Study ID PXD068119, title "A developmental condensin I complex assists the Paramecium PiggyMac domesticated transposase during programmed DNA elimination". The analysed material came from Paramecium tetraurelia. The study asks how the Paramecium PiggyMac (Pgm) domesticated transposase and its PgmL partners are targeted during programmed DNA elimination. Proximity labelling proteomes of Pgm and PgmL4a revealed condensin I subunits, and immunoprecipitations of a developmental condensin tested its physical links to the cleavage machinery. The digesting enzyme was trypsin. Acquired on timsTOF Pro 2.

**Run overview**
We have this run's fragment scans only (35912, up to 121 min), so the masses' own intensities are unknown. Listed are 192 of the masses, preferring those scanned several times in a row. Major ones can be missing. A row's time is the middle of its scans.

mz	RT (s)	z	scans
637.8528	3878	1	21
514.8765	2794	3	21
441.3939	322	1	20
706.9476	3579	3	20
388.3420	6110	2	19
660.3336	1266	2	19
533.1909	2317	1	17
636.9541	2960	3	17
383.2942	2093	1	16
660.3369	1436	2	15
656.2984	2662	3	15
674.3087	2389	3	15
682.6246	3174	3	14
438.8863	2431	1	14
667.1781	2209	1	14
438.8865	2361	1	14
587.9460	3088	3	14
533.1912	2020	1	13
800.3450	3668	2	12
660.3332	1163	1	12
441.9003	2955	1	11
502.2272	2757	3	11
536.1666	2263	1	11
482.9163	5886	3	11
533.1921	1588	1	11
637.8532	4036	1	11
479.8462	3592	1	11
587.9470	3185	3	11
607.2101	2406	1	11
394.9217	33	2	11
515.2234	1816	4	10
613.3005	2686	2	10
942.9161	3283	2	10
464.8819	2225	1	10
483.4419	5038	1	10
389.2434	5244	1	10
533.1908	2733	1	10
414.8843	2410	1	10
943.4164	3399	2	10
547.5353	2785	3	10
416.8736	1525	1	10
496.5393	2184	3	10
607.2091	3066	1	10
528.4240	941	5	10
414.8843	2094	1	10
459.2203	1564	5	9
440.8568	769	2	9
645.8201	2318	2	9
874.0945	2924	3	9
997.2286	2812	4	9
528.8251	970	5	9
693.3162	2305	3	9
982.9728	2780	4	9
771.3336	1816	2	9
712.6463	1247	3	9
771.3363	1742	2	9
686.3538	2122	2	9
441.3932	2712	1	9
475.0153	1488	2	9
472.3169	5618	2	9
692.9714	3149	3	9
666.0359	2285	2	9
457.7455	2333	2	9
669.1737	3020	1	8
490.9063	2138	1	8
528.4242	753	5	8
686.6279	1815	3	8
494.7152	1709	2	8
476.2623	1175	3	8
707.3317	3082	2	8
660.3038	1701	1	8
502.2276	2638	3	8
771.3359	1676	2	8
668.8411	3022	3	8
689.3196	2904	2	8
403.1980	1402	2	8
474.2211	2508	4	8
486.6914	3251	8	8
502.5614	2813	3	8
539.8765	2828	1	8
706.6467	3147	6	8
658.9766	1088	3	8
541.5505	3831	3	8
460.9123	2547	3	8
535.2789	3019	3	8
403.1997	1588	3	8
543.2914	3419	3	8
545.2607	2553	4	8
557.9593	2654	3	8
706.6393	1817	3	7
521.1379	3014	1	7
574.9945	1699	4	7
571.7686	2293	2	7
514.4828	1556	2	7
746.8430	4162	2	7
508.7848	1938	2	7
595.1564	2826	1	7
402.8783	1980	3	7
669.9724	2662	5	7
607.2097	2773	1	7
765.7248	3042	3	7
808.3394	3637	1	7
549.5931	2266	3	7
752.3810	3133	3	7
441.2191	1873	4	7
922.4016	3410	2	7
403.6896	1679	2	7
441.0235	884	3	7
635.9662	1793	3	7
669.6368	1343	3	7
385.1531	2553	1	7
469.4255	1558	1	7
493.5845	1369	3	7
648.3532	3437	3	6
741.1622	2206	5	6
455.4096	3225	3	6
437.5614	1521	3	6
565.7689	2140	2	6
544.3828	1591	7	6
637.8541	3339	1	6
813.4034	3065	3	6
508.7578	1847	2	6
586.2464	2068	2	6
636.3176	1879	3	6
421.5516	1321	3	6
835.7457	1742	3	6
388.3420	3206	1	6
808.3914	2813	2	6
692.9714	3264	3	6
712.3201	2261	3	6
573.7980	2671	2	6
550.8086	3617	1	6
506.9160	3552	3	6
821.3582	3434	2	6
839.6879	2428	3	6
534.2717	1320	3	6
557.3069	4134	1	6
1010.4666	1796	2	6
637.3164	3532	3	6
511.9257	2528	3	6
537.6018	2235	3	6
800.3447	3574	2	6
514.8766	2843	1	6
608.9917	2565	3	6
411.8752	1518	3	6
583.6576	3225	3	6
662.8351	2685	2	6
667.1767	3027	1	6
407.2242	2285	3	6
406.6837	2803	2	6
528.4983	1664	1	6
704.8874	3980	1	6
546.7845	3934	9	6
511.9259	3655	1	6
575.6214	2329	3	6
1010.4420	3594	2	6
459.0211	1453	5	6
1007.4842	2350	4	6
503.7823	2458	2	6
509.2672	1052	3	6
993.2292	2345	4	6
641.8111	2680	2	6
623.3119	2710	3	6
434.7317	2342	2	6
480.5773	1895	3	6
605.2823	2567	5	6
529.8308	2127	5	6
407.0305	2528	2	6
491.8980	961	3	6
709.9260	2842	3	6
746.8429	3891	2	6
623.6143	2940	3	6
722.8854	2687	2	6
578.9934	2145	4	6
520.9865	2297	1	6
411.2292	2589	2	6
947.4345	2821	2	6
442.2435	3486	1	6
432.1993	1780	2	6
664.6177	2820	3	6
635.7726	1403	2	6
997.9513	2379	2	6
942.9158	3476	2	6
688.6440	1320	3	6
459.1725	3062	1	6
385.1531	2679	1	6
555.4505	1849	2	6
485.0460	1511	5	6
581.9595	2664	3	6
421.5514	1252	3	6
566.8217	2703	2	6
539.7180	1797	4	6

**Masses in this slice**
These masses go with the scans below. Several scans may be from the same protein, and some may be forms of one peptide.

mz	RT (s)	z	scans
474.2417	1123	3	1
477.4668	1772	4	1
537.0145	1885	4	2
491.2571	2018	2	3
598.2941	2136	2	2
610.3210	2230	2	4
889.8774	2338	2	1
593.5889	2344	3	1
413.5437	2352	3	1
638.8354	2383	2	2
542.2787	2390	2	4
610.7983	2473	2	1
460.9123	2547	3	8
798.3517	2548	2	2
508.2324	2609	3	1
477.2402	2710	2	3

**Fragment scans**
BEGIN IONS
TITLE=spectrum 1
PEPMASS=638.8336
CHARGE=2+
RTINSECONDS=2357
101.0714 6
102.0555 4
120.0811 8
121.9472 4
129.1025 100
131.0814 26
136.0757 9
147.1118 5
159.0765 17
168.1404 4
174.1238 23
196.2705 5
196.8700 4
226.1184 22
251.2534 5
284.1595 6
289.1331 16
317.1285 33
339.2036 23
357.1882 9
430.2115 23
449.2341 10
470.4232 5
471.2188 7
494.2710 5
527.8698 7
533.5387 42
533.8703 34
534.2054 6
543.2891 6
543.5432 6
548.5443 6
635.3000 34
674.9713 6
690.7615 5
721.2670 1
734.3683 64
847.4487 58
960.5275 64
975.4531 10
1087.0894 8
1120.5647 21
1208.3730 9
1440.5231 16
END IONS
Likeliest peptide: [Carbamidomethyl]-VC[Carbamidomethyl]IIVGETGSGK
Probability correct: 85%
Other candidates: none in contention
Source protein: RNA helicase (GSPATT00013345001, A0D4B2)
Annotation: {"102.0555": "imm(E)", "129.1025": "a(1)", "131.0814": "TG-CO internal", "147.1118": "y(1)", "159.0765": "TG internal", "289.1331": "a(2)", "317.1285": "b(2)", "430.2115": "b(3)", "449.2341": "y(5)", "543.2891": "b(4)", "635.3000": "y(7)", "734.3683": "y(8)", "847.4487": "y(9)", "960.5275": "y(10)", "1120.5647": "y(11)"}

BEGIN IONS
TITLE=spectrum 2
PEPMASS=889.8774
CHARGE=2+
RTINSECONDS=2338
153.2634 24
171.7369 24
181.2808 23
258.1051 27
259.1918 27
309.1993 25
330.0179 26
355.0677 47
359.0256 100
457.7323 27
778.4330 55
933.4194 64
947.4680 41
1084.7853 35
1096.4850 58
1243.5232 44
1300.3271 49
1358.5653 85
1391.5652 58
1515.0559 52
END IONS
Likeliest peptide: ADAYDFYEEENEKR
Probability correct: 90%
Other candidates: none in contention
Source protein: RNA helicase (GSPATT00013345001, A0D4B2)
Annotation: {"258.1051": "b(3)", "933.4194": "y(7)", "1096.4850": "y(8)", "1358.5653": "y(10)"}

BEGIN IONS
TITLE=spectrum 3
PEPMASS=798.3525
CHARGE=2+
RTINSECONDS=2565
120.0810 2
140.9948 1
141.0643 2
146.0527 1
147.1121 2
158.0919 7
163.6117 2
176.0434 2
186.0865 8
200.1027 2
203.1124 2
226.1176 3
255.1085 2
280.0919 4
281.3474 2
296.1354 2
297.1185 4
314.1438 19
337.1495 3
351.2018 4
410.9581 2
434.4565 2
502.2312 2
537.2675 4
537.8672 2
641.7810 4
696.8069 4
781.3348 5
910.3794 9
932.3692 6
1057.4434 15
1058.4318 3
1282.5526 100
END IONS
Likeliest peptide: NAQPQFEEDADGFK
Probability correct: 99%
Other candidates: none in contention
Source protein: RNA helicase (GSPATT00013345001, A0D4B2)
Annotation: {"120.0810": "imm(F)", "147.1121": "y(1)", "158.0919": "a(2)", "186.0865": "b(2)", "200.1027": "AQ internal", "226.1176": "QP internal", "296.1354": "b(3)-H2O", "297.1185": "b(3)-NH3", "314.1438": "b(3)", "351.2018": "y(3)", "502.2312": "PQFE internal", "537.2675": "y(5)", "641.7810": "y(11)^2+", "696.8069": "y(12)-H2O^2+", "781.3348": "y(7)", "910.3794": "y(8)", "1057.4434": "y(9)", "1282.5526": "y(11)"}

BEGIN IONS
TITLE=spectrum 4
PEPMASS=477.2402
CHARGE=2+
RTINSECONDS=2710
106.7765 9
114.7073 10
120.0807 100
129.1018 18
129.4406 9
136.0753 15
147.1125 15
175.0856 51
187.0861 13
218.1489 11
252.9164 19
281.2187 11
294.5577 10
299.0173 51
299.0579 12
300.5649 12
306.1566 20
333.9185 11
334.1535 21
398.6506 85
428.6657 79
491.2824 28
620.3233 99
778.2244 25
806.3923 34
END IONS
Likeliest peptide: FWELSGSK
Probability correct: 98%
Other candidates: none in contention
Source protein: RNA helicase (GSPATT00013345001, A0D4B2)
Annotation: {"120.0807": "imm(F)", "129.1018": "y(1)-H2O", "147.1125": "y(1)", "306.1566": "a(2)", "334.1535": "b(2)", "491.2824": "y(5)", "620.3233": "y(6)", "806.3923": "y(7)"}

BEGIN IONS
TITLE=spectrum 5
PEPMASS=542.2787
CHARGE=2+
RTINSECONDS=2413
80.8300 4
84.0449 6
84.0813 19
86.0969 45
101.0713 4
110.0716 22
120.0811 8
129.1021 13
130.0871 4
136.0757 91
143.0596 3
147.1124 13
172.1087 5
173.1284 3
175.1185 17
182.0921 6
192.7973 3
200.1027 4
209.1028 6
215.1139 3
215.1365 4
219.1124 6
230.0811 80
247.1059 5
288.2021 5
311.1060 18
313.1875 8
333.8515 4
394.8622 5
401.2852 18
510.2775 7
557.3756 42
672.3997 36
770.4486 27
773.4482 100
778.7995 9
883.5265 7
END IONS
Likeliest peptide: YM[Oxidation]TDGVLLR
Probability correct: 99%
Other candidates: none in contention
Source protein: RNA helicase (GSPATT00013345001, A0D4B2)
Annotation: {"86.0969": "imm(L/I)", "136.0757": "imm(Y)", "175.1185": "y(1)", "247.1059": "b(2)-CH4SO", "288.2021": "y(2)", "311.1060": "b(2)", "401.2852": "y(3)", "510.2775": "p-CH4SO^2+", "557.3756": "y(5)", "672.3997": "y(6)", "773.4482": "y(7)"}

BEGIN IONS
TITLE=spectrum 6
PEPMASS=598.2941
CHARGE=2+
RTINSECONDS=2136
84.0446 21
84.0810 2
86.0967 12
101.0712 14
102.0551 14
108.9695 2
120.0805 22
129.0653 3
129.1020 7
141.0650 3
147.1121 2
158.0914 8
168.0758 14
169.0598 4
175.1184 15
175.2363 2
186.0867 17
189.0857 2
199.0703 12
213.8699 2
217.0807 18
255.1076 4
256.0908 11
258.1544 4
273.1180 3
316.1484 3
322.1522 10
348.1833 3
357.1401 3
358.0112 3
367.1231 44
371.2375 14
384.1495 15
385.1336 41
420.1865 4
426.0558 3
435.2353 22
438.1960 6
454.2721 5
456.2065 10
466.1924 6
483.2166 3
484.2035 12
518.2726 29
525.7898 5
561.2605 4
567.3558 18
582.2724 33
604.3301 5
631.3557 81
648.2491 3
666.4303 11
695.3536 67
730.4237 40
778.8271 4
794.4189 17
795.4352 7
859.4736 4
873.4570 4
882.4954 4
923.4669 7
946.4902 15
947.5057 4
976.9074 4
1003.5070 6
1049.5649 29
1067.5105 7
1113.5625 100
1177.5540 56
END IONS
Likeliest peptide: QGSEVLM[Oxidation]LM[Oxidation]R
Probability correct: 99%
Other candidates: none in contention
Source protein: RNA helicase (GSPATT00013345001, A0D4B2)
Annotation: {"84.0446": "imm(E-H2O)", "86.0967": "imm(L/I)", "101.0712": "a(1)", "102.0551": "imm(E)", "158.0914": "a(2)", "168.0758": "b(2)-H2O", "169.0598": "b(2)-NH3", "175.1184": "y(1)", "186.0867": "b(2)", "255.1076": "b(3)-H2O", "256.0908": "b(3)-NH3", "258.1544": "y(2)-CH4SO", "273.1180": "b(3)", "316.1484": "SEV internal", "322.1522": "y(2)", "348.1833": "y(5)^2+", "371.2375": "y(3)-CH4SO", "384.1495": "b(4)-H2O", "385.1336": "b(4)-NH3", "435.2353": "y(3)", "483.2166": "b(5)-H2O", "484.2035": "b(5)-NH3", "518.2726": "y(4)-CH4SO", "582.2724": "y(4)", "631.3557": "y(5)-CH4SO", "695.3536": "y(5)", "730.4237": "y(6)-CH4SO", "794.4189": "y(6)", "923.4669": "y(7)", "1067.5105": "y(9)"}

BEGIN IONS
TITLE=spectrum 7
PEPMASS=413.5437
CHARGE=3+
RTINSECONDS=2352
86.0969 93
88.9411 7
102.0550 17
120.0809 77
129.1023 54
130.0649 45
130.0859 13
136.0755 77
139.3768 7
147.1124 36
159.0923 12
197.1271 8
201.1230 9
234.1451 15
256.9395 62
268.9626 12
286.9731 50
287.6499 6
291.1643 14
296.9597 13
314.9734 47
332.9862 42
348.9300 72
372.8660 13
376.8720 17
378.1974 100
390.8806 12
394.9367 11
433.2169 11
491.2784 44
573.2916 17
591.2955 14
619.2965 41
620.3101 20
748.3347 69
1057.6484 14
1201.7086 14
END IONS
Against scan 4, this peptide measures about 285.14 Da heavier. Shared peaks include that scan's y(1) and y(5). Shifted by that mass: scan 4's b(2) to 619.2965 (b(4) here).
Likeliest peptide: ERFWELSGSK
Probability correct: 99%
Other candidates: none in contention
Source protein: RNA helicase (GSPATT00013345001, A0D4B2)
Annotation: {"86.0969": "imm(L/I)", "102.0550": "a(1)", "120.0809": "imm(F)", "129.1023": "y(1)-H2O", "130.0859": "y(1)-NH3", "147.1124": "y(1)", "159.0923": "imm(W)", "201.1230": "LS internal", "234.1451": "y(2)", "291.1643": "y(3)", "378.1974": "y(4)", "433.2169": "b(3)", "491.2784": "y(5)", "619.2965": "b(4)", "748.3347": "b(5)"}

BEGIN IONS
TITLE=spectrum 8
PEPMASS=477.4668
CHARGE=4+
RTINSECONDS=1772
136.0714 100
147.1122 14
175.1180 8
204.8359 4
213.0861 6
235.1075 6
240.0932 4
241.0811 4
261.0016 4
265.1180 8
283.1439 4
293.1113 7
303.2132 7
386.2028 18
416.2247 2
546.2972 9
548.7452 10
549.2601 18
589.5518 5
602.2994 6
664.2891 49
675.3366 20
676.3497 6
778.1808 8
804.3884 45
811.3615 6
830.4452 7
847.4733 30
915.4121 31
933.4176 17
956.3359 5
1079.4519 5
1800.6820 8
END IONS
Likeliest peptide: KADAYDFYEEENEKR
Probability correct: 99%
Other candidates: none in contention
Source protein: RNA helicase (GSPATT00013345001, A0D4B2)
Annotation: {"175.1180": "y(1)", "235.1075": "AY internal", "265.1180": "YE-CO internal", "293.1113": "YE internal", "303.2132": "y(2)", "386.2028": "b(4)", "546.2972": "y(4)", "548.7452": "y(8)^2+", "549.2601": "b(5)", "664.2891": "b(6)", "675.3366": "y(5)", "804.3884": "y(6)", "811.3615": "b(7)", "915.4121": "y(7)-H2O", "933.4176": "y(7)", "1079.4519": "y(8)-NH3"}

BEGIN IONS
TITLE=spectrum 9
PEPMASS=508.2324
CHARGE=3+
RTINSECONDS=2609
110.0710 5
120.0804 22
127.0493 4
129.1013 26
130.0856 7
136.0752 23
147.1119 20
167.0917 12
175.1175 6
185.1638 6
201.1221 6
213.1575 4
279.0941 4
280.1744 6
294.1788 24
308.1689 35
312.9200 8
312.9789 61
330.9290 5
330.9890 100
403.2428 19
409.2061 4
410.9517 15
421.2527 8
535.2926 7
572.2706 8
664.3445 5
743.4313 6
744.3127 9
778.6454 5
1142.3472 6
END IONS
Likeliest peptide: H[Carbamidomethyl]LLNEDGDYDFK
Probability correct: 55%
Other candidates: [Carbamidomethyl]-HLLNEDGDYDFK - 20%
The fragments leave the site open.
Source protein: RNA helicase (GSPATT00013345001, A0D4B2), if the peptide is right
Annotation (first sequence): {"110.0710": "imm(H)", "120.0804": "imm(F)", "129.1013": "y(1)-H2O", "130.0856": "y(1)-NH3", "136.0752": "imm(Y)", "147.1119": "y(1)", "167.0917": "a(1)", "279.0941": "DY internal", "280.1744": "a(2)", "294.1788": "y(2)", "308.1689": "b(2)", "403.2428": "b(3)-H2O", "409.2061": "y(3)", "421.2527": "b(3)", "535.2926": "b(4)", "572.2706": "y(4)", "664.3445": "b(5)", "744.3127": "y(6)"}

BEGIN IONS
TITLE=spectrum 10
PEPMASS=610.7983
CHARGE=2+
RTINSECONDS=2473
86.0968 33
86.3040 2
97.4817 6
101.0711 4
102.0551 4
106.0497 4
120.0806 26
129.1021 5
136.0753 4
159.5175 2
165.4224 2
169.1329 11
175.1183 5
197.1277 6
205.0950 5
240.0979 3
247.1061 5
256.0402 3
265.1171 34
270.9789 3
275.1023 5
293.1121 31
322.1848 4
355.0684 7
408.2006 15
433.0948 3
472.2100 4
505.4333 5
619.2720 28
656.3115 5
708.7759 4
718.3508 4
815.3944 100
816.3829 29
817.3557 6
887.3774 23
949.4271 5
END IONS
Likeliest peptide: EYLPVFHC[Carbamidomethyl]R
Probability correct: 99%
Other candidates: none in contention
Source protein: RNA helicase (GSPATT00013345001, A0D4B2)
Annotation: {"86.0968": "imm(L/I)", "102.0551": "a(1)", "120.0806": "imm(F)", "136.0753": "imm(Y)", "169.1329": "PV-CO internal", "175.1183": "y(1)", "197.1277": "PV internal", "265.1171": "a(2)", "275.1023": "b(2)-H2O", "293.1121": "b(2)", "408.2006": "y(6)^2+", "472.2100": "y(3)", "619.2720": "y(4)", "815.3944": "y(6)"}

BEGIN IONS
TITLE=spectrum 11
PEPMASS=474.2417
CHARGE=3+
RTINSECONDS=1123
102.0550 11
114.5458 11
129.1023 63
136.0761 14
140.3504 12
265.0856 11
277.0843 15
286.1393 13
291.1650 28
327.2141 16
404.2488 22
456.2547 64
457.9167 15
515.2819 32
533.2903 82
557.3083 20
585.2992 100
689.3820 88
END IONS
Likeliest peptide: RVAEEM[Oxidation]GVELGSK
Probability correct: 99%
Other candidates: none in contention
Source protein: RNA helicase (GSPATT00013345001, A0D4B2)
Annotation: {"102.0550": "imm(E)", "129.1023": "y(1)-H2O", "277.0843": "EM[Oxidation] internal", "286.1393": "GVE internal", "291.1650": "y(3)", "327.2141": "b(3)", "404.2488": "y(4)", "456.2547": "b(4)", "515.2819": "y(5)-H2O", "533.2903": "y(5)", "585.2992": "b(5)", "689.3820": "y(7)"}

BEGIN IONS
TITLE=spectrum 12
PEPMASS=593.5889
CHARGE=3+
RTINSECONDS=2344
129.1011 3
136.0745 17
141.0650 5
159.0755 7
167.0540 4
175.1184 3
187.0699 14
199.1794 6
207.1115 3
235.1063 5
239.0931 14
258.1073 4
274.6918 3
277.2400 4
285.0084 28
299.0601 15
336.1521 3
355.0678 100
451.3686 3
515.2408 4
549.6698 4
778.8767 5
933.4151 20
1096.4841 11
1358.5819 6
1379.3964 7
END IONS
Same neutral mass as scan 2, at another charge and at about the same time. Recurring here: that scan's b(3), y(7), y(8) and y(10).
Likeliest peptide: ADAYDFYEEENEKR
Probability correct: 90%
Other candidates: none in contention
Source protein: RNA helicase (GSPATT00013345001, A0D4B2)
Annotation: {"136.0745": "imm(Y)", "159.0755": "a(2)", "175.1184": "y(1)", "187.0699": "b(2)", "258.1073": "b(3)", "933.4151": "y(7)", "1096.4841": "y(8)", "1358.5819": "y(10)"}

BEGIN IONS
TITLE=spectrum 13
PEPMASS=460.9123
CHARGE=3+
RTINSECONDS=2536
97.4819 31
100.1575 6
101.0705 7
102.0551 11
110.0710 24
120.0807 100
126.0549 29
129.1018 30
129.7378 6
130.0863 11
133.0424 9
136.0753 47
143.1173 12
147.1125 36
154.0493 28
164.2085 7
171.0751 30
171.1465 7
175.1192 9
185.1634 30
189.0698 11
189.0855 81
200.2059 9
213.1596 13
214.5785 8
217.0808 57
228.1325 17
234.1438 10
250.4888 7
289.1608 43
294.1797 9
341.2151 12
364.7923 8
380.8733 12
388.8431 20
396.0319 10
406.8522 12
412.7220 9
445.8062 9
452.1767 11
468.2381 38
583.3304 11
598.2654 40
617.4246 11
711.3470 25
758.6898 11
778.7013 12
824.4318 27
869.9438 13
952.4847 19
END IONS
Likeliest peptide: SELVQLLH[Carbamidomethyl]DNR
Probability correct: 45%
Other candidates: SELVQLLHD[Carbamidomethyl]NR - 30%
The fragments leave the site open.
Source protein: RNA helicase (GSPATT00013345001, A0D4B2), if the peptide is right
Annotation (first sequence): {"101.0705": "imm(Q)", "102.0551": "imm(E)", "110.0710": "imm(H)", "175.1192": "y(1)", "189.0855": "a(2)", "217.0808": "b(2)", "289.1608": "y(2)", "341.2151": "LVQ internal", "412.7220": "y(6)^2+", "468.2381": "y(7)-NH3^2+", "598.2654": "y(4)", "711.3470": "y(5)", "824.4318": "y(6)", "952.4847": "y(7)"}

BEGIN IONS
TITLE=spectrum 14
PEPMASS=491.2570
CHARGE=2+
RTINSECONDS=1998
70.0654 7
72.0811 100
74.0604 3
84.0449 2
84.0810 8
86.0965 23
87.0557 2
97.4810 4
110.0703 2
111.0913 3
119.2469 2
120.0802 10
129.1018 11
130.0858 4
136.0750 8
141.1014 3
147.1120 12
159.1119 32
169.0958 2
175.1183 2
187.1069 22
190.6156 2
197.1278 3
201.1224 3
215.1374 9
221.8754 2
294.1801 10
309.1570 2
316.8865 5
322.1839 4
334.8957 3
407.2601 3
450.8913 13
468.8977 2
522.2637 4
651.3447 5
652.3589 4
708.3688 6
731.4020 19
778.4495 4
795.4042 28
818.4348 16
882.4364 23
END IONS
Likeliest peptide: VSSGPM[Oxidation]LFK
Probability correct: 98%
Other candidates: none in contention
Source protein: RNA helicase (GSPATT00013345001, A0D4B2)
Annotation: {"70.0654": "imm(P)", "72.0811": "imm(V)", "84.0810": "imm(K-NH3)", "86.0965": "imm(L/I)", "120.0802": "imm(F)", "129.1018": "y(1)-H2O", "130.0858": "y(1)-NH3", "147.1120": "y(1)", "159.1119": "a(2)", "169.0958": "b(2)-H2O", "187.1069": "b(2)", "294.1801": "y(2)", "407.2601": "y(3)", "651.3447": "y(5)", "708.3688": "y(6)", "731.4020": "y(7)-CH4SO", "795.4042": "y(7)", "818.4348": "y(8)-CH4SO", "882.4364": "y(8)"}

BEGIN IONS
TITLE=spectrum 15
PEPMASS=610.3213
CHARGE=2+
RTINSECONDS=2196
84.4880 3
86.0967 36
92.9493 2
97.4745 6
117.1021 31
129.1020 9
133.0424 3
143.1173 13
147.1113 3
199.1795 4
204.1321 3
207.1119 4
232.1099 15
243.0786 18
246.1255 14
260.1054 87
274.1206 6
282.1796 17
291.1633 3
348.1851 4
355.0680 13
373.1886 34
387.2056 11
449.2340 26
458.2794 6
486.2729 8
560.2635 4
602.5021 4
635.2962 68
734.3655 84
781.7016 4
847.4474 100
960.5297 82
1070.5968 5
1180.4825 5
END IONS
Compared with scan 1, the neutral mass is about 57.02 Da lighter. Recurring here: that scan's y(1), y(5), y(7), y(8), y(9) and y(10). Shifted by that mass: that scan's b(2) to 260.1054, b(3) to 373.1886, b(4) to 486.2729.
Likeliest peptide: VC[Carbamidomethyl]IIVGETGSGK
Probability correct: 99%
Other candidates: none in contention
Source protein: RNA helicase (GSPATT00013345001, A0D4B2)
Annotation: {"86.0967": "imm(L/I)", "129.1020": "y(1)-H2O", "133.0424": "imm(C(cam))", "147.1113": "y(1)", "204.1321": "y(2)", "232.1099": "a(2)", "246.1255": "C[Carbamidomethyl]I-CO internal", "260.1054": "b(2)", "274.1206": "C[Carbamidomethyl]I internal", "291.1633": "y(3)", "348.1851": "y(4)", "373.1886": "b(3)", "387.2056": "C[Carbamidomethyl]II internal", "449.2340": "y(5)", "458.2794": "a(4)", "486.2729": "b(4)", "560.2635": "y(6)-H2O", "635.2962": "y(7)", "734.3655": "y(8)", "847.4474": "y(9)", "960.5297": "y(10)"}

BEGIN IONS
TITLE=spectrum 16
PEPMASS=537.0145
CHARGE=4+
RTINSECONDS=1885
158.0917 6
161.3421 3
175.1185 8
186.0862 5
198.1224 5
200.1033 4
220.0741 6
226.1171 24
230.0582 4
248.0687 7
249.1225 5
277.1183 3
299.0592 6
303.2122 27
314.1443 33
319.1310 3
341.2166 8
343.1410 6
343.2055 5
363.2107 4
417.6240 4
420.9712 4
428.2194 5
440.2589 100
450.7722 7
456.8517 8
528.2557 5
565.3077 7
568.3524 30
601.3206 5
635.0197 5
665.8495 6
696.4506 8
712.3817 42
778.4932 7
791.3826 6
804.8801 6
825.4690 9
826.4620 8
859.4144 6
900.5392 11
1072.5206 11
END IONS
Relative to scan 3, this peptide measures about 549.34 Da heavier. Shared peaks include that scan's b(2) and b(3). Shifted by that mass: scan 3's y(1) to 696.4506 (y(6) here), y(3) to 900.5392 (y(8) here).
Likeliest peptide: NAQPQFEEDADGFKKPPAR
Probability correct: 99%
Other candidates: none in contention
Source protein: RNA helicase (GSPATT00013345001, A0D4B2)
Annotation: {"158.0917": "a(2)", "175.1185": "y(1)", "186.0862": "b(2)", "198.1224": "QP-CO internal", "200.1033": "AQ internal", "226.1171": "QP internal", "249.1225": "FE-CO internal", "277.1183": "FE internal", "314.1443": "b(3)", "343.2055": "y(3)", "440.2589": "y(4)", "450.7722": "y(8)^2+", "568.3524": "y(5)", "601.3206": "y(11)^2+", "696.4506": "y(6)", "859.4144": "y(15)-NH3^2+", "900.5392": "y(8)"}

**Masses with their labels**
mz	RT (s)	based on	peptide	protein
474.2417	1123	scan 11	RVAEEM[Oxidation]GVELGSK	RNA helicase (A0D4B2)
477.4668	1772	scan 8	KADAYDFYEEENEKR	RNA helicase (A0D4B2)
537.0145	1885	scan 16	NAQPQFEEDADGFKKPPAR	RNA helicase (A0D4B2)
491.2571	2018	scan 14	VSSGPM[Oxidation]LFK	RNA helicase (A0D4B2)
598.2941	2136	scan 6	QGSEVLM[Oxidation]LM[Oxidation]R	RNA helicase (A0D4B2)
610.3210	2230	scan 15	VC[Carbamidomethyl]IIVGETGSGK	RNA helicase (A0D4B2)
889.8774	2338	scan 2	ADAYDFYEEENEKR	RNA helicase (A0D4B2)
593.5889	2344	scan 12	ADAYDFYEEENEKR	RNA helicase (A0D4B2)
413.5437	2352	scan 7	ERFWELSGSK	RNA helicase (A0D4B2)
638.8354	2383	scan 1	[Carbamidomethyl]-VC[Carbamidomethyl]IIVGETGSGK	RNA helicase (A0D4B2)
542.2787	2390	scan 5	YM[Oxidation]TDGVLLR	RNA helicase (A0D4B2)
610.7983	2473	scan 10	EYLPVFHC[Carbamidomethyl]R	RNA helicase (A0D4B2)
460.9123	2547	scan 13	SELVQLLH[Carbamidomethyl]DNR (only a guess)	RNA helicase (A0D4B2), if the peptide is right
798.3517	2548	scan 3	NAQPQFEEDADGFK	RNA helicase (A0D4B2)
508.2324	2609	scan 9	H[Carbamidomethyl]LLNEDGDYDFK (uncertain)	RNA helicase (A0D4B2), if the peptide is right
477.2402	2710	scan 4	FWELSGSK	RNA helicase (A0D4B2)

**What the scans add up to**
- Scans 1, 2, 3, 4, 5, 6, 7, 8, 10, 11, 12, 14, 15 and 16: 12 peptides of RNA helicase (GSPATT00013345001, A0D4B2). These scans cover residues 36-44, 54-72, 172-186, 228-237, 247-256, 315-323, 335-346, 381-393 and 412-420 of its 1059 residues. Scans 9 and 13 may belong here too.